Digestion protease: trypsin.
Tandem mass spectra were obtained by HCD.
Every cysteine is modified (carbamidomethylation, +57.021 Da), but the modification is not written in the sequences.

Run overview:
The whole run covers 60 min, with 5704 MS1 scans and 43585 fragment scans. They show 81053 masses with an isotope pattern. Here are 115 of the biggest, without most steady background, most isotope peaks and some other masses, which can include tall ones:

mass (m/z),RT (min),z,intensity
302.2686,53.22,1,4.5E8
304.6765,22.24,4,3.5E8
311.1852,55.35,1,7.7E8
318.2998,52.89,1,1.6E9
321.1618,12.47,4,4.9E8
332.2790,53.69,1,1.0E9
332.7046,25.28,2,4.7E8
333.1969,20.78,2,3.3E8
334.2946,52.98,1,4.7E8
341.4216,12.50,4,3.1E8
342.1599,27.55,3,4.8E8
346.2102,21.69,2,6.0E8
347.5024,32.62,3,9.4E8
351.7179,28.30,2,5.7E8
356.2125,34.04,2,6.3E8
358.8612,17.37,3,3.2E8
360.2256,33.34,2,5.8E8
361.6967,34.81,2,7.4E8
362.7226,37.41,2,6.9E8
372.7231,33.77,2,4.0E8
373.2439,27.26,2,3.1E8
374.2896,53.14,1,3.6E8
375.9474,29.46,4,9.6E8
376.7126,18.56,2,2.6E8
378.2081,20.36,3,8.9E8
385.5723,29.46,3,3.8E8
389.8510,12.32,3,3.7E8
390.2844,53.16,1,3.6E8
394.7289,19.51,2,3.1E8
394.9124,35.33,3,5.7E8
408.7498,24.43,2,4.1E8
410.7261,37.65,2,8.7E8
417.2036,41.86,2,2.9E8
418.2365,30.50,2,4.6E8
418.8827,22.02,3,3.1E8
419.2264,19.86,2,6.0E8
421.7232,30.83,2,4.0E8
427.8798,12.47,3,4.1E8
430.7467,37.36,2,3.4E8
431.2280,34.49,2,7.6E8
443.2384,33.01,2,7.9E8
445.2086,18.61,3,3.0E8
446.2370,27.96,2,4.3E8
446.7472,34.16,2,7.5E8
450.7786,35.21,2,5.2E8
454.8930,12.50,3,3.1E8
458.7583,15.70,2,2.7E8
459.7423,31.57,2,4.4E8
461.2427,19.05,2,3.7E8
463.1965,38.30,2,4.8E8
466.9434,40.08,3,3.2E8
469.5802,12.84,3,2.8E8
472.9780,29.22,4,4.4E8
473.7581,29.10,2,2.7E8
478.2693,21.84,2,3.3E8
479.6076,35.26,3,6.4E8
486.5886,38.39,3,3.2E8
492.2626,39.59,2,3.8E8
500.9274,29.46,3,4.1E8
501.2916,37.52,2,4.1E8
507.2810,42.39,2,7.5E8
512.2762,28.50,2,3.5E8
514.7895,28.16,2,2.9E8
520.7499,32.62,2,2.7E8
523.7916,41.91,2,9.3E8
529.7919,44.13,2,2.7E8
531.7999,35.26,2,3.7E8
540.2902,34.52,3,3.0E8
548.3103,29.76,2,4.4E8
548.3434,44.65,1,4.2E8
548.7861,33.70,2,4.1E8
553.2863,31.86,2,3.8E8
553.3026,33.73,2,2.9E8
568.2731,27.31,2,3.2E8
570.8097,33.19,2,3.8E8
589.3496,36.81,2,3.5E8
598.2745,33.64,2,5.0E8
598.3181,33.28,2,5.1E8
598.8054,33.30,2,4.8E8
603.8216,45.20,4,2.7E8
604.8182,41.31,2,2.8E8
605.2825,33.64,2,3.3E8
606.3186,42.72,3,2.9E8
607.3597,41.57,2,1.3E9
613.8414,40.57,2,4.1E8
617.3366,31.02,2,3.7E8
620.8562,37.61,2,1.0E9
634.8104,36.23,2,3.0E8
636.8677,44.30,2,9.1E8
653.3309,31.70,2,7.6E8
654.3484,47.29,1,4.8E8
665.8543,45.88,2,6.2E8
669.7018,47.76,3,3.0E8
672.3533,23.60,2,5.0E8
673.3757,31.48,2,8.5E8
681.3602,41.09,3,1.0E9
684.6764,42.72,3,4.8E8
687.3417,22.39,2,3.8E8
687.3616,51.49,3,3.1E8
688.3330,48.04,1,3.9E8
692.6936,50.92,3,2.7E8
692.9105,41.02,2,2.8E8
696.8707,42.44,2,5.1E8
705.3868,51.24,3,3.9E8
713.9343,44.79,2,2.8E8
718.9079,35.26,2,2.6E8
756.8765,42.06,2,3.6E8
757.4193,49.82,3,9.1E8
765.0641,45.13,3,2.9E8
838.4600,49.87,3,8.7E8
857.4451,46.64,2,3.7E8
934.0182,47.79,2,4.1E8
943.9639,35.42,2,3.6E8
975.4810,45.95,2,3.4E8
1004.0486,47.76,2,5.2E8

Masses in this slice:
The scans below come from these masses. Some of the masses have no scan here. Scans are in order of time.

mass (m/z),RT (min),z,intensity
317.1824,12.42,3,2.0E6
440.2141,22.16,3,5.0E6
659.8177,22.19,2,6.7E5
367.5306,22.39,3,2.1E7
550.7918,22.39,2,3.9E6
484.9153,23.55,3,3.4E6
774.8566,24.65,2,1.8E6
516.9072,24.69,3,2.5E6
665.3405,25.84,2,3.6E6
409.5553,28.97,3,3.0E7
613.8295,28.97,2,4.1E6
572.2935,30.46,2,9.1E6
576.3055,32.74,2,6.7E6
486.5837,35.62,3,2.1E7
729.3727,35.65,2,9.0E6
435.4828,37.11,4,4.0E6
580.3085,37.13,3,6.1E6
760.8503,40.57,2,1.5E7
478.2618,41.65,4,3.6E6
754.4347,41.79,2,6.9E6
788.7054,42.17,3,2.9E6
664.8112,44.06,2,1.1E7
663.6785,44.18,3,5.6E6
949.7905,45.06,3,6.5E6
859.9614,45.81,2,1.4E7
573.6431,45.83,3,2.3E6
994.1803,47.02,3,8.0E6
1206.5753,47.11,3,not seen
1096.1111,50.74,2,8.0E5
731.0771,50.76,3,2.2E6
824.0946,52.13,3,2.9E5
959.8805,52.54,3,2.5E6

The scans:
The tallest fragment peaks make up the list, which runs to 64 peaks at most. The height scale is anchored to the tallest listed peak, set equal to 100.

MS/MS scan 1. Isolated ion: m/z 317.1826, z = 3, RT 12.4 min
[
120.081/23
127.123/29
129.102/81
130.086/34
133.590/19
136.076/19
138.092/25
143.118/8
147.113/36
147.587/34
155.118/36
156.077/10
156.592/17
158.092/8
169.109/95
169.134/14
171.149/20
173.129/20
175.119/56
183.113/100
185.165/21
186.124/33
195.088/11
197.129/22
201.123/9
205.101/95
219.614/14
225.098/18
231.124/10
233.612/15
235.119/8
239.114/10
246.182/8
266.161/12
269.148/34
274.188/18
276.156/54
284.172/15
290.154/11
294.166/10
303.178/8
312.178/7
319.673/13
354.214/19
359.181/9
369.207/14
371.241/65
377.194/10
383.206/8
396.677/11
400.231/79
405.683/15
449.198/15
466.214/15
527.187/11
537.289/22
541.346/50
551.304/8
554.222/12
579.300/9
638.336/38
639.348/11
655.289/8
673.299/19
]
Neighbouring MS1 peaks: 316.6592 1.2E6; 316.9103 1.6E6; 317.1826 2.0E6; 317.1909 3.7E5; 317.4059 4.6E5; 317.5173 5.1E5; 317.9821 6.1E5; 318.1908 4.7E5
Likeliest peptide: HRN[Deamidated]GLPVR
ID confidence: high
Fragment annotation:
147.587 → b2++
158.092 → y1-NH3
175.119 → y1
186.124 → y3++
205.101 → b3++
225.098 → b4-NH3++
233.612 → b4++
274.188 → y2
276.156 → b2-H2O
290.154 → b5++
294.166 → b2
354.214 → y3-NH3
371.241 → y3
466.214 → b4
541.346 → y5
551.304 → a5
579.300 → b5
639.348 → y6-NH3

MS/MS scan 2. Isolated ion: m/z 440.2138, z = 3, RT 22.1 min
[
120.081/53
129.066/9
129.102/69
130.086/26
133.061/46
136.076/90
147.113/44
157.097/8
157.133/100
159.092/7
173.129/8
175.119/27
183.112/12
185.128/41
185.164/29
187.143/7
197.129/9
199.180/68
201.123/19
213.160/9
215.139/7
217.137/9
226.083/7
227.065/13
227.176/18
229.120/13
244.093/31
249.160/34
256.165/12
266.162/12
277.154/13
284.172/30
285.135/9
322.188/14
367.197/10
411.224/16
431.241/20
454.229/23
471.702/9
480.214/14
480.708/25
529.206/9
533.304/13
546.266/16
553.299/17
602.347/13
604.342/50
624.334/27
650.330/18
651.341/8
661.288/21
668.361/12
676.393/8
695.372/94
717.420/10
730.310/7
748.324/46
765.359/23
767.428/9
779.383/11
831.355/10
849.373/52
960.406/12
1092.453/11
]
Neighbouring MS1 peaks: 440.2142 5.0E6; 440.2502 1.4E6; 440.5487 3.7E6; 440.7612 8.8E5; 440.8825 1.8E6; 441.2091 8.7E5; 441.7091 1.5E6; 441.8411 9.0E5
Likeliest peptide: LLDQTSDDFHK
ID confidence: high
Fragment annotation:
120.081 → Imm-F
129.102 → y1-H2O
130.086 → y1-NH3
147.113 → y1
199.180 → a2
227.176 → b2
266.162 → y2-H2O
284.172 → y2
431.241 → y3
480.214 → y8-H2O++
480.708 → y8-NH3++
546.266 → y4
553.299 → b5-H2O
661.288 → y5
730.310 → y6-H2O
748.324 → y6
831.355 → y7-H2O
849.373 → y7
960.406 → y8-NH3
1092.453 → y9

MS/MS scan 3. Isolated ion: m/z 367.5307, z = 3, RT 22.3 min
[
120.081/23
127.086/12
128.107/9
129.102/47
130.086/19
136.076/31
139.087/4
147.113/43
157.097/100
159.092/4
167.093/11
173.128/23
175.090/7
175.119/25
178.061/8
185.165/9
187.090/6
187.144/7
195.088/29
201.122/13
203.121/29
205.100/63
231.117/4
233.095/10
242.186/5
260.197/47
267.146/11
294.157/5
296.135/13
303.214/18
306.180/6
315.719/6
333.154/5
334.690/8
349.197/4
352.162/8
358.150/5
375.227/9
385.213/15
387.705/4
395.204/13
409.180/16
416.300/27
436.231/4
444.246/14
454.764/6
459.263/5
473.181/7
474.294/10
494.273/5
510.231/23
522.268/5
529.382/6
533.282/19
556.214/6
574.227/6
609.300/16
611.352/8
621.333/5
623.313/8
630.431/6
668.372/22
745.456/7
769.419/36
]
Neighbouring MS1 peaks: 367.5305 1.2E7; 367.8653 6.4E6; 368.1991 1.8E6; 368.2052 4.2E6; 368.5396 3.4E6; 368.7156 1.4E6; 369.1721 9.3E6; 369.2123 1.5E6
Likeliest peptide: TMVTGHVDLK
ID confidence: high
Fragment annotation:
129.102 → y1-H2O
130.086 → y1-NH3
147.113 → y1
205.100 → a2
233.095 → b2
242.186 → y2-H2O
260.197 → y2
294.157 → internal GHV
296.135 → internal TGH
306.180 → y5++
334.690 → y6++
352.162 → internal HVD
375.227 → y3
385.213 → y7++
395.204 → internal VTGH
409.180 → internal GHVD
474.294 → y4
611.352 → y5
668.372 → y6
769.419 → y7

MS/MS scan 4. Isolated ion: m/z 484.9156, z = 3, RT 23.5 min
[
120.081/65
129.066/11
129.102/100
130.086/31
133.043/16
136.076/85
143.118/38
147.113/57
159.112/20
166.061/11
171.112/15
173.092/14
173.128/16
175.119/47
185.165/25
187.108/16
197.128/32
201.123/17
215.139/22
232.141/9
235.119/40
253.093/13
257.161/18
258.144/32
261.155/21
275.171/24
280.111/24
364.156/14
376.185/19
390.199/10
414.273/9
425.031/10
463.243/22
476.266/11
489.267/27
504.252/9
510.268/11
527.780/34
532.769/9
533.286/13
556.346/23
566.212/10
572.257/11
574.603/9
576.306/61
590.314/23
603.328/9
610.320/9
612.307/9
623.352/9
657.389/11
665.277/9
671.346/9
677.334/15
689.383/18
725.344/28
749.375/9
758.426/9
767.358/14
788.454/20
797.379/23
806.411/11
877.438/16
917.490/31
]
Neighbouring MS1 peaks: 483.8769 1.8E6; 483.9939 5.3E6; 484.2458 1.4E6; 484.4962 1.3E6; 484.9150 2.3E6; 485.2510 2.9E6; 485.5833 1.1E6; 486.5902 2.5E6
Likeliest peptide: VSDPHEVVSLDQK
ID confidence: high
Fragment annotation:
129.102 → y1-H2O
130.086 → y1-NH3
147.113 → y1
159.112 → a2
187.108 → b2
257.161 → y2-H2O
258.144 → y2-NH3
275.171 → y2
390.199 → y3
527.780 → y9++
576.306 → y10++
590.314 → y5
677.334 → y12++
689.383 → y6
788.454 → y7
917.490 → y8

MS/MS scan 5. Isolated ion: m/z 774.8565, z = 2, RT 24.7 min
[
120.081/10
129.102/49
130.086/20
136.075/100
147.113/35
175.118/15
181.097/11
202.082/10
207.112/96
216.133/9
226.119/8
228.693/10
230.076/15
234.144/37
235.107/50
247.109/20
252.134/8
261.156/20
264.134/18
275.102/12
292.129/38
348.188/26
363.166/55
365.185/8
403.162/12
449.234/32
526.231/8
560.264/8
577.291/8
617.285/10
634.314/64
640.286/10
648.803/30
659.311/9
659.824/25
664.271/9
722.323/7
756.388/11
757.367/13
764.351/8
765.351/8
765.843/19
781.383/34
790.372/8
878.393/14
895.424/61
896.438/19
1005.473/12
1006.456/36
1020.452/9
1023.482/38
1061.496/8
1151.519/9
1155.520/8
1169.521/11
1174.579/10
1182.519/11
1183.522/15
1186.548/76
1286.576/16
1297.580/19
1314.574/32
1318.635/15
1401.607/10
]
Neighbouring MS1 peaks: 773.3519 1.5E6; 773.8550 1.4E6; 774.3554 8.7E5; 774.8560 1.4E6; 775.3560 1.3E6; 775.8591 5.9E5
Likeliest peptide: AYQYQNFGQTSNK
ID confidence: high
Fragment annotation:
120.081 → Imm-F
129.102 → y1-H2O
130.086 → y1-NH3
136.075 → Imm-Y
147.113 → y1
202.082 → internal SN
207.112 → a2
235.107 → b2
261.156 → y2
264.134 → internal YQ-CO
292.129 → internal YQ
348.188 → y3
363.166 → b3
449.234 → y4
526.231 → b4
560.264 → y5-NH3
577.291 → y5
617.285 → y6-NH3
634.314 → y6
648.803 → y11-H2O++
764.351 → y7-NH3
781.383 → y7
878.393 → y8-NH3
895.424 → y8
1005.473 → y9-H2O
1006.456 → y9-NH3
1023.482 → y9
1169.521 → y10-NH3
1183.522 → b10-H2O
1186.548 → y10
1297.580 → y11-NH3

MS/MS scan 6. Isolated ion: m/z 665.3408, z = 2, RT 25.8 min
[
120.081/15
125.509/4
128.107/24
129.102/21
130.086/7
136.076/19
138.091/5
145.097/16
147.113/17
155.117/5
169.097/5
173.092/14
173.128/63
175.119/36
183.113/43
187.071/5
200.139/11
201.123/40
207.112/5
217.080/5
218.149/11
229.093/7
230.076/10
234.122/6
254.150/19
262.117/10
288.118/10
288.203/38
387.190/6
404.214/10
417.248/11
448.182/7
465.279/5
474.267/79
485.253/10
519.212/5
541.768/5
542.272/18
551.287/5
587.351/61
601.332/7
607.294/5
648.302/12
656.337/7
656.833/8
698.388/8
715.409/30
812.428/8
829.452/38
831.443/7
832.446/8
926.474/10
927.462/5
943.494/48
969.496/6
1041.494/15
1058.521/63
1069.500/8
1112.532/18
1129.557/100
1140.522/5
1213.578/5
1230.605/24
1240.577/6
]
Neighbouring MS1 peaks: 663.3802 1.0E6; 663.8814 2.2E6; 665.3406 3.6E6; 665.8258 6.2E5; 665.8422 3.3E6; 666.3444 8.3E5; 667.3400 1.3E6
Likeliest peptide: VTADNNQLGELR
ID confidence: high
Fragment annotation:
145.097 → internal TA-CO
173.092 → internal TA
173.128 → a2
175.119 → y1
183.113 → b2-H2O
187.071 → internal AD
201.123 → b2
229.093 → internal NN
230.076 → internal DN
254.150 → b3-H2O
288.118 → internal TAD
288.203 → y2
387.190 → b4
417.248 → y3
474.267 → y4
587.351 → y5
607.294 → y11-NH3++
656.337 → prec-H2O++
656.833 → prec-NH3++
698.388 → y6-NH3
715.409 → y6
812.428 → y7-NH3
829.452 → y7
926.474 → y8-NH3
943.494 → y8
1041.494 → y9-NH3
1058.521 → y9
1112.532 → y10-NH3
1129.557 → y10
1213.578 → y11-NH3
1230.605 → y11

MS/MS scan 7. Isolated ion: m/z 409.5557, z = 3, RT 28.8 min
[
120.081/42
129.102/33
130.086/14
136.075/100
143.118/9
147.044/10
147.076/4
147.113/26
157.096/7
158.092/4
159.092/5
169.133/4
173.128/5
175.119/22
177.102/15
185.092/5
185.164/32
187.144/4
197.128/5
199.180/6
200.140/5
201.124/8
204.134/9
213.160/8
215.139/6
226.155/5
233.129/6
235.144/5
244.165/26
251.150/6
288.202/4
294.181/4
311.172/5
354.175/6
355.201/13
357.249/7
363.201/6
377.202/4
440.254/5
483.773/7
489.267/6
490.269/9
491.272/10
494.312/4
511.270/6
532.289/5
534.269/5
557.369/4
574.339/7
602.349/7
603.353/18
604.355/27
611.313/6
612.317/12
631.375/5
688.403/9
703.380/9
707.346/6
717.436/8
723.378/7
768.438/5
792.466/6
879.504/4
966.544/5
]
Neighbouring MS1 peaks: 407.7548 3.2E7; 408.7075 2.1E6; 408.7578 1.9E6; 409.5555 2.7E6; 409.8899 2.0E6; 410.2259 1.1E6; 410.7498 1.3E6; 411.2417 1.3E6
Likeliest peptide: YPSSANLHLPK
ID confidence: high
Fragment annotation:
129.102 → y1-H2O
130.086 → y1-NH3
136.075 → Imm-Y
147.113 → y1
226.155 → y2-H2O
233.129 → a2
244.165 → y2
355.201 → y10+++
357.249 → y3
440.254 → y8++
483.773 → y9++
494.312 → y4
532.289 → y10++
792.466 → y7
879.504 → y8
966.544 → y9

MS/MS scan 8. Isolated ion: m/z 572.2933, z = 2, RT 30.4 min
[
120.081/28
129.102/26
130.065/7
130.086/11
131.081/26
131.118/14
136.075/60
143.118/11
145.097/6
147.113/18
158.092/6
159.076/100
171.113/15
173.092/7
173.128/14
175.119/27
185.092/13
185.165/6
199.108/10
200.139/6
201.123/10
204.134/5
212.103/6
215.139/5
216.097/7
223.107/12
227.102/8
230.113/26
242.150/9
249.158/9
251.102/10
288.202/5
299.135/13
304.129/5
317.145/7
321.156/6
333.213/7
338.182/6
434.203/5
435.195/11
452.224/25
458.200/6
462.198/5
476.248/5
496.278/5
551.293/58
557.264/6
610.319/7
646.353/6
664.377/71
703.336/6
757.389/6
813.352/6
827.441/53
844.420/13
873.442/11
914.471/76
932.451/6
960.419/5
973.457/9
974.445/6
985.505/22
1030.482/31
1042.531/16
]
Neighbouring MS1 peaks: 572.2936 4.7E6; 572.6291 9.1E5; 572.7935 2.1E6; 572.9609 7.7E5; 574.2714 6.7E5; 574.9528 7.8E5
Likeliest peptide: TGASYLVNYR
ID confidence: high
Fragment annotation:
131.081 → a2
136.075 → Imm-Y
158.092 → y1-NH3
159.076 → b2
175.119 → y1
212.103 → b3-H2O
216.097 → internal GAS
223.107 → internal SY-CO
230.113 → b3
251.102 → internal SY
299.135 → b4-H2O
317.145 → b4
321.156 → y2-NH3
338.182 → y2
435.195 → y3-NH3
452.224 → y3
462.198 → b5-H2O
551.293 → y4
664.377 → y5
827.441 → y6
914.471 → y7
985.505 → y8
1042.531 → y9

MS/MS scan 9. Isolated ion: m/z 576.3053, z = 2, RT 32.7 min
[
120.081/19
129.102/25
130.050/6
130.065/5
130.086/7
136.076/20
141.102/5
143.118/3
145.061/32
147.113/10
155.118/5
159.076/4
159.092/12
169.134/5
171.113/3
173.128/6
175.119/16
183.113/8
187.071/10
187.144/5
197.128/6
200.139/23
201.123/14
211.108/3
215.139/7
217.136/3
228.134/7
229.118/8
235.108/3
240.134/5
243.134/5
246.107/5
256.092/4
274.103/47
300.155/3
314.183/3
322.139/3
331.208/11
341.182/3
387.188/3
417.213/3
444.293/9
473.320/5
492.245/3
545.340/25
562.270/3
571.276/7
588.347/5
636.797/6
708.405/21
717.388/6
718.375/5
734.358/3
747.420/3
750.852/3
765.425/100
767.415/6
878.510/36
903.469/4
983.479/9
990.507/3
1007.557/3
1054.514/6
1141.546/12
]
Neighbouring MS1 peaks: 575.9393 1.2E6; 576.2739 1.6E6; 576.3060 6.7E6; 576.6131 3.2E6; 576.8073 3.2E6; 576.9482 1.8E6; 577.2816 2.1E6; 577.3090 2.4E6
Likeliest peptide: SGELGYTIGVR
ID confidence: high
Fragment annotation:
136.076 → Imm-Y
143.118 → internal LG-CO
145.061 → b2
159.076 → internal GE-CO
171.113 → internal LG
175.119 → y1
187.071 → internal GE
187.144 → internal TI-CO
197.128 → internal TI-H2O
215.139 → internal TI
243.134 → internal EL
246.107 → a3
256.092 → b3-H2O
274.103 → b3
300.155 → internal GEL
314.183 → y3-NH3
322.139 → internal GYT
331.208 → y3
387.188 → b4
444.293 → y4
545.340 → y5
708.405 → y6
747.420 → y7-H2O
765.425 → y7
878.510 → y8
1007.557 → y9

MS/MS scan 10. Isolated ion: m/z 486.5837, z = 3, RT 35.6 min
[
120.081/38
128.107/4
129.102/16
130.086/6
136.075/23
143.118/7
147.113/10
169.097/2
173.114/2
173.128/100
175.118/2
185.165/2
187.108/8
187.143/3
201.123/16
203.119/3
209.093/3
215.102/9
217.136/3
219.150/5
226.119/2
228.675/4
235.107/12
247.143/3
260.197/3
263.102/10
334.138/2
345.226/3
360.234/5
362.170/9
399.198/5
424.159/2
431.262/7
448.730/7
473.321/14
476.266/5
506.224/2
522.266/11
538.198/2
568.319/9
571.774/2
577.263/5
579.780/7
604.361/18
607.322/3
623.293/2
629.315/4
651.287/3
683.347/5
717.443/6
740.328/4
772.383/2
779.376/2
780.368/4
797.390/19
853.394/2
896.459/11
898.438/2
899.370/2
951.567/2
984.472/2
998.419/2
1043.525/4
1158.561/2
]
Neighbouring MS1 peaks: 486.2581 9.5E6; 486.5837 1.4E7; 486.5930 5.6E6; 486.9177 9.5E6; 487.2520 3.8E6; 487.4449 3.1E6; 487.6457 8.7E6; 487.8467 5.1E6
Likeliest peptide: SIVDFVNDHGNIK
ID confidence: high
Fragment annotation:
120.081 → Imm-F
129.102 → y1-H2O
130.086 → y1-NH3
147.113 → y1
173.128 → a2
187.108 → internal VD-CO
201.123 → b2
215.102 → internal VD
219.150 → internal FV-CO
235.107 → internal DF-CO
247.143 → internal FV
260.197 → y2
263.102 → internal DF
362.170 → internal VDF
399.198 → y7++
424.159 → internal NDHG
431.262 → y4
448.730 → y8++
522.266 → y9++
568.319 → y5
579.780 → y10++
629.315 → y11++
683.347 → y6
779.376 → y7-H2O
780.368 → y7-NH3
797.390 → y7
896.459 → y8
1043.525 → y9
1158.561 → y10

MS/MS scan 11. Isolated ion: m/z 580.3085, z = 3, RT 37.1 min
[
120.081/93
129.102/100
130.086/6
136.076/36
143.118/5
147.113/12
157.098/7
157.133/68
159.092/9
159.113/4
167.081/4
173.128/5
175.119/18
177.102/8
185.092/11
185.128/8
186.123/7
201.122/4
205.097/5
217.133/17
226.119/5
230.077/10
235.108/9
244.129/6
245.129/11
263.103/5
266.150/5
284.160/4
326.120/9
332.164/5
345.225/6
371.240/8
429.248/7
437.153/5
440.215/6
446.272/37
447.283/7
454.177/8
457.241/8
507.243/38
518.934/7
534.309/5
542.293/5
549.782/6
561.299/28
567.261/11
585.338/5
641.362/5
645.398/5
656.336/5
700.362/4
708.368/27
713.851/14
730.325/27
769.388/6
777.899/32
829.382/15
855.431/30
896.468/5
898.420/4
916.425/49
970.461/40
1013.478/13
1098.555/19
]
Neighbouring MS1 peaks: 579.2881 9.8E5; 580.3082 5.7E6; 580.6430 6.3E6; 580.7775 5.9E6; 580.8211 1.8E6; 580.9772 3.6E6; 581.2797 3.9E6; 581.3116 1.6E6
Likeliest peptide: AIKDNVKDFFDTGIR
ID confidence: high
Fragment annotation:
120.081 → Imm-F
157.133 → a2
175.119 → y1
185.128 → b2
230.077 → internal DN
235.108 → internal DF-CO
244.129 → internal KD
263.103 → internal DF
345.225 → y3
429.248 → y4-NH3
446.272 → y4
457.241 → internal KDNV
518.934 → y13+++
542.293 → b5
549.782 → y9++
561.299 → y5
641.362 → b6
656.336 → y11++
708.368 → y6
713.851 → y12++
769.388 → y13-NH3++
777.899 → y13++
855.431 → y7
970.461 → y8
1098.555 → y9

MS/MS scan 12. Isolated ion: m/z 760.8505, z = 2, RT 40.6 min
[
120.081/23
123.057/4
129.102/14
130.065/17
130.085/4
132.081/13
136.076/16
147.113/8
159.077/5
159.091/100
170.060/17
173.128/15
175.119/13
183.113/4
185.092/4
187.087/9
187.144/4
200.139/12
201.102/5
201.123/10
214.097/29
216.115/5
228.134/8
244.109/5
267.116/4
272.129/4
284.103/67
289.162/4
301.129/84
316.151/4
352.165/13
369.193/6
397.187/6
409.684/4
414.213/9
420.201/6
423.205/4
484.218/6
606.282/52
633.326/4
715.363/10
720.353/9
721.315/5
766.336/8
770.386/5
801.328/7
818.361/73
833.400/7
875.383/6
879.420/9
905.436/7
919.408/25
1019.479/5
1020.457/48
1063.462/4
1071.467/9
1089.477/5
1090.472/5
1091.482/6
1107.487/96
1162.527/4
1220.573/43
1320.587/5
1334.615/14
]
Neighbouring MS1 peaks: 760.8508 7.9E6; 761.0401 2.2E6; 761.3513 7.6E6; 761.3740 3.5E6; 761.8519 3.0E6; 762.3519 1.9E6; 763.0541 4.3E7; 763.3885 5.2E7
Likeliest peptide: WNISTTPDWMNR
ID confidence: high
Fragment annotation:
159.091 → Imm-W
173.128 → internal IS-CO
175.119 → y1
183.113 → internal IS-H2O
200.139 → internal NI-CO
201.123 → internal IS
228.134 → internal NI
284.103 → b2-NH3
289.162 → y2
301.129 → b2
397.187 → b3-NH3
409.684 → y6++
414.213 → b3
420.201 → y3
484.218 → b4-NH3
606.282 → y4
721.315 → y5
801.328 → y6-NH3
818.361 → y6
919.408 → y7
1020.457 → y8
1089.477 → y9-H2O
1090.472 → y9-H2O M+1
1091.482 → y9-H2O M+2
1107.487 → y9
1220.573 → y10
1334.615 → y11

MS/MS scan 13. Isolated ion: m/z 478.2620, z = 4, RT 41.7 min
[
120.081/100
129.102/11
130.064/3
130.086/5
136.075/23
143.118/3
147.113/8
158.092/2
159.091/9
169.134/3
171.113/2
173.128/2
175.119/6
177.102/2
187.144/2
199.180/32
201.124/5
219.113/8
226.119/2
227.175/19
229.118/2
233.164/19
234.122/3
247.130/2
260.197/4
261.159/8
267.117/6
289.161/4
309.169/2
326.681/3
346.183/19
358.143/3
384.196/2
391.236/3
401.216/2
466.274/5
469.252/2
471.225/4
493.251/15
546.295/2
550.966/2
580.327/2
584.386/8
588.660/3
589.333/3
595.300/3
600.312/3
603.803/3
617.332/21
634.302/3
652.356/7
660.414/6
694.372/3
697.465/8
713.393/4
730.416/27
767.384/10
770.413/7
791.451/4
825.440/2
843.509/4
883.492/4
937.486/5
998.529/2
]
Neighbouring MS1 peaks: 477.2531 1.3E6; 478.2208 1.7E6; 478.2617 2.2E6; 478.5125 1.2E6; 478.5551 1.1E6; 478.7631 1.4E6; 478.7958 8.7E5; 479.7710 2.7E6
Likeliest peptide: FLNDRLTLGLDWYRK
ID confidence: fairly high
Fragment annotation:
120.081 → Imm-F
129.102 → y1-H2O
130.086 → y1-NH3
136.075 → Imm-Y
143.118 → internal LG-CO
147.113 → y1
159.091 → Imm-W
171.113 → internal LG
201.124 → internal LD-CO
229.118 → internal LD
233.164 → a2
261.159 → b2
326.681 → y4++
384.196 → y5++
466.274 → y3
469.252 → y7++
652.356 → y4
767.384 → y5
825.440 → y13++
937.486 → y7

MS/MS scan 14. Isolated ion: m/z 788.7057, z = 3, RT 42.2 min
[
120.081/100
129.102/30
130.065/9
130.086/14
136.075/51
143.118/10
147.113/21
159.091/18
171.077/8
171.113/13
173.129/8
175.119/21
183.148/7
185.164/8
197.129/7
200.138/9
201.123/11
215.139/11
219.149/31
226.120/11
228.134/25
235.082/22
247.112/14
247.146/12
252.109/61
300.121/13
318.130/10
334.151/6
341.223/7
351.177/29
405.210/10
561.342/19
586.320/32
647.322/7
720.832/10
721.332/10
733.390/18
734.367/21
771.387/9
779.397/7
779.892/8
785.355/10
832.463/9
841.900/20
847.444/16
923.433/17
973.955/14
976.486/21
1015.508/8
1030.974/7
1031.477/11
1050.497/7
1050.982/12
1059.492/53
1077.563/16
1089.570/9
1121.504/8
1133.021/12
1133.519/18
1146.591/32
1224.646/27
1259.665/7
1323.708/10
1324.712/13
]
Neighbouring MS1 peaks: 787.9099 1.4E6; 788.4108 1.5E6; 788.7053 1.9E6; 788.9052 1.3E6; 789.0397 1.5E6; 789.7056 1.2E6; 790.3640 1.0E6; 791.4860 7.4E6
Likeliest peptide: VFGNTYLEYRPNFGWDTER
ID confidence: high
Fragment annotation:
120.081 → Imm-F
136.075 → Imm-Y
159.091 → Imm-W
175.119 → y1
219.149 → a2
247.146 → b2
252.109 → y4-NH3++
405.210 → y3
720.832 → y11++
721.332 → y11++ M+1
785.355 → y12++
841.900 → y13++
923.433 → y14++
973.955 → y15++
1030.974 → b17++
1031.477 → b17++ M+1
1050.497 → y17-H2O++
1050.982 → y17-NH3++
1059.492 → y17++
1121.504 → y9
1133.021 → y18++
1133.519 → y18++ M+1

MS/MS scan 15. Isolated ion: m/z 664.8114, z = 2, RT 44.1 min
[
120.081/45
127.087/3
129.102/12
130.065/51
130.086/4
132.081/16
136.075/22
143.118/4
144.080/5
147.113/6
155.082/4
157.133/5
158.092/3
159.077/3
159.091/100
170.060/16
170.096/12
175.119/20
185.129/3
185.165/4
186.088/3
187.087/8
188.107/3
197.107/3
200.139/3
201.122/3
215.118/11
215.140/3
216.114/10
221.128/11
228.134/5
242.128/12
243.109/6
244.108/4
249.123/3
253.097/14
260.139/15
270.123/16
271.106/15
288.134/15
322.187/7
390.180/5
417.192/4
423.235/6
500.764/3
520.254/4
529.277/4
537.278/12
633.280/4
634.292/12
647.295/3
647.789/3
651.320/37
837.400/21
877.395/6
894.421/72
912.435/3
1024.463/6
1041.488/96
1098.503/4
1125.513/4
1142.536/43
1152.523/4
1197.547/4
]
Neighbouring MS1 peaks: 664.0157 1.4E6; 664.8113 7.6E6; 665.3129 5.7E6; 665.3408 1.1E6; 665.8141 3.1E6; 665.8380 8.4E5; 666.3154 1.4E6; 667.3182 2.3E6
Likeliest peptide: WTFGWNNTFR
ID confidence: high
Fragment annotation:
120.081 → Imm-F
158.092 → y1-NH3
159.091 → Imm-W
175.119 → y1
216.114 → internal GW-CO
221.128 → internal TF-CO
244.108 → internal GW
249.123 → internal TF
260.139 → a2
270.123 → b2-H2O
288.134 → b2
322.187 → y2
417.192 → b3-H2O
423.235 → y3
520.254 → y4-NH3
537.278 → y4
634.292 → y5-NH3
651.320 → y5
837.400 → y6
877.395 → y7-NH3
894.421 → y7
1024.463 → y8-NH3
1041.488 → y8
1125.513 → y9-NH3
1142.536 → y9

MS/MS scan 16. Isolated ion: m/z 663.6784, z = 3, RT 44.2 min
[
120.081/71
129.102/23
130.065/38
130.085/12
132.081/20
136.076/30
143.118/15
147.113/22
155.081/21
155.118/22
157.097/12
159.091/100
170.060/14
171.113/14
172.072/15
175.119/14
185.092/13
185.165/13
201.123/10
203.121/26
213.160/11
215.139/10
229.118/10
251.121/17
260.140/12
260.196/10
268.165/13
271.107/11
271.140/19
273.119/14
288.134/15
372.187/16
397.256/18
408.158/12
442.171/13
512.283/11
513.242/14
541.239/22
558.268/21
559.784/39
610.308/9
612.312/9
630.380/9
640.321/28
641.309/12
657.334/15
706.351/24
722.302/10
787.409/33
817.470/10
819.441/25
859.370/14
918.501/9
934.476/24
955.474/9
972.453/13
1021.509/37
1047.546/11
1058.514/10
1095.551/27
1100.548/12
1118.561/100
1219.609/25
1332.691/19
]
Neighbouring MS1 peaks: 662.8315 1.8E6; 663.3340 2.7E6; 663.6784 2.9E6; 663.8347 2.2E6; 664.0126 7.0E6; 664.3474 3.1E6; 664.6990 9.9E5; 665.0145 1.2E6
Likeliest peptide: WTGNVVLTPSFFQDHLK
ID confidence: high
Fragment annotation:
120.081 → Imm-F
129.102 → y1-H2O
130.085 → y1-NH3
147.113 → y1
157.097 → internal PS-CO
159.091 → Imm-W
172.072 → internal GN
185.092 → internal PS
185.165 → internal VL-CO
213.160 → internal VL
215.139 → internal LT
260.140 → a2
260.196 → y2
271.140 → internal GNV
273.119 → internal TGN
288.134 → b2
372.187 → internal TGNV
397.256 → y3
442.171 → b4-NH3
512.283 → y4
541.239 → b5-NH3
558.268 → b5
559.784 → y9++
610.308 → y10++
657.334 → b6
787.409 → y6
934.476 → y7
1021.509 → y8
1100.548 → y9-H2O
1118.561 → y9
1219.609 → y10
1332.691 → y11

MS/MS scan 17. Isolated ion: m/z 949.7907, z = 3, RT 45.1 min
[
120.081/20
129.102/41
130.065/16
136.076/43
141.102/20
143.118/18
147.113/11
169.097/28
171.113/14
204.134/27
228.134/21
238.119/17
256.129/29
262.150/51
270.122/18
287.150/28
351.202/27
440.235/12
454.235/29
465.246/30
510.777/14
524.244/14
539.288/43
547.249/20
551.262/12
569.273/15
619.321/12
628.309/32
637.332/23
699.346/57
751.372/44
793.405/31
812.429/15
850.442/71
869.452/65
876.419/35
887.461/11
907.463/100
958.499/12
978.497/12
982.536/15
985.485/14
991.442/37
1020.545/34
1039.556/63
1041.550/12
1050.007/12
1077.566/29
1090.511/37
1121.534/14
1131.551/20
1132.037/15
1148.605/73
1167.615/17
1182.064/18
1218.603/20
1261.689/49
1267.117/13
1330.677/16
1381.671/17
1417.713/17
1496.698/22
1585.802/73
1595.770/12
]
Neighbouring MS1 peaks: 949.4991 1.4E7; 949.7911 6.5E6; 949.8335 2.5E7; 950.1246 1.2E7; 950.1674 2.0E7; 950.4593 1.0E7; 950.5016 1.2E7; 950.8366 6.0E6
Likeliest peptide: QWGLTYEFNLVDYKVDGNNTIDSR
ID confidence: high
Fragment annotation:
120.081 → Imm-F
136.076 → Imm-Y
262.150 → y2
287.150 → a2
569.273 → b5-NH3
876.419 → y8
985.485 → y17++
991.442 → y9
1050.007 → y18++
1090.511 → y10
1131.551 → y19++
1182.064 → y20++
1218.603 → y11
1267.117 → y22++
1381.671 → y12
1496.698 → y13
1595.770 → y14

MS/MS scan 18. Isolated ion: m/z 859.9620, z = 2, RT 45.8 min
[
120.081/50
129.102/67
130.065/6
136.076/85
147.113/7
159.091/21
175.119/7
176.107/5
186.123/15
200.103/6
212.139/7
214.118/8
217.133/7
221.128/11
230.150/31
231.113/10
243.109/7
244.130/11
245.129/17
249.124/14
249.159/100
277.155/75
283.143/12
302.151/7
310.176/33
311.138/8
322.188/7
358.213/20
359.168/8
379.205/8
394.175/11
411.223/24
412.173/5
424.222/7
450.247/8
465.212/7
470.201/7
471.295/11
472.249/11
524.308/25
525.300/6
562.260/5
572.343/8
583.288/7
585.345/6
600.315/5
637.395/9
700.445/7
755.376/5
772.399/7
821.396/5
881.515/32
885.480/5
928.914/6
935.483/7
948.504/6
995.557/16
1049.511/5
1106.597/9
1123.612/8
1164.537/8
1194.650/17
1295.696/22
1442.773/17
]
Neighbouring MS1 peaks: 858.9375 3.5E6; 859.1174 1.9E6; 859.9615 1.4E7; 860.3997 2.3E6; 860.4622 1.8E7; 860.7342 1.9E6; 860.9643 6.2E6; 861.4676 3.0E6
Likeliest peptide: IYFTAQNPFIITKY
ID confidence: high
Fragment annotation:
120.081 → Imm-F
136.076 → Imm-Y
200.103 → internal AQ
212.139 → internal TK-H2O
217.133 → internal PF-CO
221.128 → internal FT-CO
230.150 → internal TK
231.113 → internal FT-H2O
243.109 → internal QN
245.129 → internal PF
249.124 → internal FT
249.159 → a2
277.155 → b2
283.143 → internal YF-CO
310.176 → y2
311.138 → internal YF
358.213 → internal PFI
359.168 → internal NPF
411.223 → y3
424.222 → b3
471.295 → internal PFII
524.308 → y4
572.343 → internal PFIIT
637.395 → y5
881.515 → y7
995.557 → y8
1106.597 → y9-NH3
1123.612 → y9
1194.650 → y10
1295.696 → y11
1442.773 → y12

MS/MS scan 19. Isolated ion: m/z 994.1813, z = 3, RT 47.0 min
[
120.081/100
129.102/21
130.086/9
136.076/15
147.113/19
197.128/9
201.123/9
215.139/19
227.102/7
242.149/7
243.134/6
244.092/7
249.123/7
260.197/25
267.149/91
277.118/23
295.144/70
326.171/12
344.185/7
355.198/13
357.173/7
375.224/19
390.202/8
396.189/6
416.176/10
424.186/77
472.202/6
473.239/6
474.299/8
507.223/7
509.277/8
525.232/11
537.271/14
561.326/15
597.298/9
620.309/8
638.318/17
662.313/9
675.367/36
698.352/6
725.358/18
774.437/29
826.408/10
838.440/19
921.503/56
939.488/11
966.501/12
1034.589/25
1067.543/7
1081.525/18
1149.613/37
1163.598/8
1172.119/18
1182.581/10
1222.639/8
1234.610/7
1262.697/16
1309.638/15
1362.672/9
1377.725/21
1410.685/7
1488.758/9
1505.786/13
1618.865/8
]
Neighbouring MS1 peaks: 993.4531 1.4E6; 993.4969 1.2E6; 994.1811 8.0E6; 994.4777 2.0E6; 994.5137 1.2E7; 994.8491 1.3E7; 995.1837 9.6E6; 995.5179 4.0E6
Likeliest peptide: FFEITPEKNQQLQDLDIFVNSVDIK
ID confidence: fairly high
Could also be: FFELTPEKNQQLQDLDLFVNSVDLK - very low
Fragment annotation (top candidate):
120.081 → Imm-F
129.102 → y1-H2O
130.086 → y1-NH3
147.113 → y1
197.128 → internal IT-H2O
215.139 → internal IT
227.102 → internal PE
242.149 → internal QL
243.134 → internal EI
244.092 → internal QD
249.123 → internal FE-CO
260.197 → y2
267.149 → a2
277.118 → internal FE
295.144 → b2
355.198 → internal PEK
375.224 → y3
390.202 → internal FEI
396.189 → a3
416.176 → internal NSVD
424.186 → b3
472.202 → internal QDLD
509.277 → a4
537.271 → b4
561.326 → y5
597.298 → internal PEKNQ
620.309 → b5-H2O
638.318 → b5
675.367 → y6
725.358 → internal PEKNQQ
774.437 → y7
921.503 → y8
1034.589 → y9
1149.613 → y10
1163.598 → y20-NH3++
1172.119 → y20++
1222.639 → y21++
1234.610 → b10
1262.697 → y11
1362.672 → b11
1377.725 → y12
1488.758 → y13-NH3
1505.786 → y13
1618.865 → y14

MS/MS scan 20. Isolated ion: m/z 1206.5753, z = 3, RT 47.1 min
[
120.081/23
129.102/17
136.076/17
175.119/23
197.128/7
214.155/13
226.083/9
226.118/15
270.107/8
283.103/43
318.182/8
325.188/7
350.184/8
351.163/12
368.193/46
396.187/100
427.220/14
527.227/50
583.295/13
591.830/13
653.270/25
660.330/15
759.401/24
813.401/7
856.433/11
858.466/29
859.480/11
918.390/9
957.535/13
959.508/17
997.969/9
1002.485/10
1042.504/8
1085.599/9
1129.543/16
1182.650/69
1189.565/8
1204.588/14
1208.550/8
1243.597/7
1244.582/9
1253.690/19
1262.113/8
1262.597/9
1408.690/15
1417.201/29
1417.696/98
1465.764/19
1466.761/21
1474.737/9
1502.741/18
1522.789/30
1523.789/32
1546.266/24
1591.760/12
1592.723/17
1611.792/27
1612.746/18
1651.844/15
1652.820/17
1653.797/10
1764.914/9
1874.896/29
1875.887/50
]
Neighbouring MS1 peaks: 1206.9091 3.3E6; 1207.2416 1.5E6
Likeliest peptide: [Gln->pyro-Glu]-QDGIMSGLPTLDTTTTKPSVGGAYNSWTTAGFFGR
ID confidence: fairly high
Fragment annotation:
120.081 → Imm-F
136.076 → Imm-Y
175.119 → y1
583.295 → y5
856.433 → y8
1042.504 → y9
1129.543 → y10
1243.597 → y11
1408.690 → y27-NH3++
1417.201 → y27++
1591.760 → y15
1874.896 → y18
1875.887 → y18 M+1

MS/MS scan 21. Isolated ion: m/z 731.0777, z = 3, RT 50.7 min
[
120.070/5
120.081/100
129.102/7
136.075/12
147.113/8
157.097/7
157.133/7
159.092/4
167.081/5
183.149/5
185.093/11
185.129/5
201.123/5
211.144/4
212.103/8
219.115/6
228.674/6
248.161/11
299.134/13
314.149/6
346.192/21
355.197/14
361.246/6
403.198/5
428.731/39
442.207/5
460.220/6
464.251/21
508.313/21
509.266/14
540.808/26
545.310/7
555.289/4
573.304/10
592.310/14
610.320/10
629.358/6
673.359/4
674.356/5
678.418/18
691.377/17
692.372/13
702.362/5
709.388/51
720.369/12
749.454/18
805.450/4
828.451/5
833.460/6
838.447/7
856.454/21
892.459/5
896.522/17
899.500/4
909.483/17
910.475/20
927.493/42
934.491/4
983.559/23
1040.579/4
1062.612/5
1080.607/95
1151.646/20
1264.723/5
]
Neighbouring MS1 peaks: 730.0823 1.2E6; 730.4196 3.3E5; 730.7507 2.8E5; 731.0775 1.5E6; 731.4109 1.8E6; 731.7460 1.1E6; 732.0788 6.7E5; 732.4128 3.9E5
Likeliest peptide: PNSPITVFAIAPSFAGIFLTK
ID confidence: high
Fragment annotation:
120.081 → Imm-F
129.102 → y1-H2O
147.113 → y1
157.097 → internal SP-CO
157.133 → internal AI-CO
167.081 → internal SP-H2O
183.149 → internal PI-CO
185.093 → internal SP
185.129 → internal AI
201.123 → internal TV
211.144 → internal PI
212.103 → b2
248.161 → y2
299.134 → b3
361.246 → y3
403.198 → internal APSF
460.220 → internal PSFAG
508.313 → y4
540.808 → y10++
573.304 → internal PSFAGI
592.310 → b6-H2O
610.320 → b6
678.418 → y6
691.377 → b7-H2O
709.388 → b7
749.454 → y7
833.460 → y16-NH3++
838.447 → b8-H2O
856.454 → b8
896.522 → y8
899.500 → a9
909.483 → b9-H2O
910.475 → b9-NH3
927.493 → b9
983.559 → y9
1040.579 → b10
1080.607 → y10
1151.646 → y11
1264.723 → y12

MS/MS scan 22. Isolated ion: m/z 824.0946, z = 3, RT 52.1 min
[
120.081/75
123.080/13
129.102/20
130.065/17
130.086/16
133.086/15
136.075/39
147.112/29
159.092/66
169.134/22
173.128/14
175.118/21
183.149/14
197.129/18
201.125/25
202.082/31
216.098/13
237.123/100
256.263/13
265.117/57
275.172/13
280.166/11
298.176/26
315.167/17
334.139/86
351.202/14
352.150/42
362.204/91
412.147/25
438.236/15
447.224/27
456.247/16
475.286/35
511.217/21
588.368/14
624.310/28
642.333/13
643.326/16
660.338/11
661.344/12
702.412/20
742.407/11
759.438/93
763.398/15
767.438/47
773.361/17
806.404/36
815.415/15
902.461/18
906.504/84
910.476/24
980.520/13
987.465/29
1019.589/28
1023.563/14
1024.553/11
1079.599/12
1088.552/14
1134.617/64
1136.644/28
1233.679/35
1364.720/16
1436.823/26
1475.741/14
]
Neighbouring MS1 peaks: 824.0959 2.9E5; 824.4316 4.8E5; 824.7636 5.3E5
Likeliest peptide: TYSLPVTASWMVDLFGNLLSQK
ID confidence: high
Fragment annotation:
120.081 → Imm-F
129.102 → y1-H2O
130.086 → y1-NH3
136.075 → Imm-Y
147.112 → y1
159.092 → Imm-W
169.134 → internal PV-CO
173.128 → internal SL-CO
197.129 → internal PV
201.125 → internal SL
216.098 → internal SQ
237.123 → a2
265.117 → b2
275.172 → y2
280.166 → internal SLP-H2O
298.176 → internal SLP
334.139 → b3-H2O
352.150 → b3
362.204 → y3
447.224 → b4-H2O
456.247 → internal PVTAS
475.286 → y4
588.368 → y5
661.344 → b6
702.412 → y6
742.407 → y7-NH3
759.438 → y7
815.415 → b8-H2O
902.461 → b9-H2O
906.504 → y8
1019.589 → y9
1088.552 → b10-H2O
1134.617 → y10
1233.679 → y11
1364.720 → y12

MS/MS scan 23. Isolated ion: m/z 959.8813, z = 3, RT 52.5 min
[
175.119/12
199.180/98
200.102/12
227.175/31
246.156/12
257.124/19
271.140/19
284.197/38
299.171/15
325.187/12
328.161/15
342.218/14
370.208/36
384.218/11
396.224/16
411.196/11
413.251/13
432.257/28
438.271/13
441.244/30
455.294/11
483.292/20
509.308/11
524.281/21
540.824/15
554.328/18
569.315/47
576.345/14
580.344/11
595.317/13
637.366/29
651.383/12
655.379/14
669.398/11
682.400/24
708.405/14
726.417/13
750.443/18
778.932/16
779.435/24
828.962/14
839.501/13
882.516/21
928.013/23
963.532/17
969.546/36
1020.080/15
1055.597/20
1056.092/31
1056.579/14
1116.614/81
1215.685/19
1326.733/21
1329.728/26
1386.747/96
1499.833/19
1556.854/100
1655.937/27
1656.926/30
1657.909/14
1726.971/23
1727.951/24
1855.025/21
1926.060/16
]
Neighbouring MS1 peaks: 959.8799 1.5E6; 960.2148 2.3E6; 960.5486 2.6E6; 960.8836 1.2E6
Likeliest peptide: LIGAGAATIALAGAAVGIGNVFSSLIHSVAR
ID confidence: high
Fragment annotation:
175.119 → y1
199.180 → a2
200.102 → internal AGA
227.175 → b2
246.156 → y2
257.124 → internal GAGA
271.140 → internal GNV
284.197 → b3
299.171 → internal IGAG
432.257 → y4
455.294 → a6
483.292 → b6
554.328 → b7
569.315 → y5
637.366 → b8-H2O
655.379 → b8
682.400 → y6
778.932 → y15++
779.435 → y15++ M+1
839.501 → b10
882.516 → y8
928.013 → y19++
963.532 → y20++
969.546 → y9
1020.080 → y21++
1055.597 → y22++
1056.092 → y22++ M+1
1116.614 → y10
1215.685 → y11
1329.728 → y12
1386.747 → y13
1499.833 → y14
1556.854 → y15
1655.937 → y16
1726.971 → y17
1855.025 → y19
1926.060 → y20

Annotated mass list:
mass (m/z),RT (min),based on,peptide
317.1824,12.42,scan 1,HRN[Deamidated]GLPVR
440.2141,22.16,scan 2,LLDQTSDDFHK
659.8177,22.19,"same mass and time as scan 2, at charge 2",LLDQTSDDFHK
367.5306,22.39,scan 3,TMVTGHVDLK
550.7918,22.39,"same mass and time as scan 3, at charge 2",TMVTGHVDLK
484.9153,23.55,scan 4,VSDPHEVVSLDQK
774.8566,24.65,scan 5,AYQYQNFGQTSNK
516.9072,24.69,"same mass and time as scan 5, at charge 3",AYQYQNFGQTSNK
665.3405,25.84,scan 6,VTADNNQLGELR
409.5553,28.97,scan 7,YPSSANLHLPK
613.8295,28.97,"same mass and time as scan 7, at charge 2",YPSSANLHLPK
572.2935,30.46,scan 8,TGASYLVNYR
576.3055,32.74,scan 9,SGELGYTIGVR
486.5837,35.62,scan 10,SIVDFVNDHGNIK
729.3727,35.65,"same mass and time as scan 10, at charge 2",SIVDFVNDHGNIK
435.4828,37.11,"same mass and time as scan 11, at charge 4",AIKDNVKDFFDTGIR
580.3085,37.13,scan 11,AIKDNVKDFFDTGIR
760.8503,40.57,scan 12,WNISTTPDWMNR
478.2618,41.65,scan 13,FLNDRLTLGLDWYRK
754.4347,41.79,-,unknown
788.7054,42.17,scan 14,VFGNTYLEYRPNFGWDTER
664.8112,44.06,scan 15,WTFGWNNTFR
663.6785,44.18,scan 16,WTGNVVLTPSFFQDHLK
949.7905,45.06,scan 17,QWGLTYEFNLVDYKVDGNNTIDSR
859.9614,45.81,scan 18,IYFTAQNPFIITKY
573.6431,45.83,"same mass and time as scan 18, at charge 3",IYFTAQNPFIITKY
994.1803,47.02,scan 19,FFEITPEKNQQLQDLDIFVNSVDIK
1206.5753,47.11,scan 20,[Gln->pyro-Glu]-QDGIMSGLPTLDTTTTKPSVGGAYNSWTTAGFFGR
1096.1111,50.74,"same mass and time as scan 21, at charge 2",PNSPITVFAIAPSFAGIFLTK
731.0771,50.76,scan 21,PNSPITVFAIAPSFAGIFLTK
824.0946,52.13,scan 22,TYSLPVTASWMVDLFGNLLSQK
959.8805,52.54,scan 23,LIGAGAATIALAGAAVGIGNVFSSLIHSVAR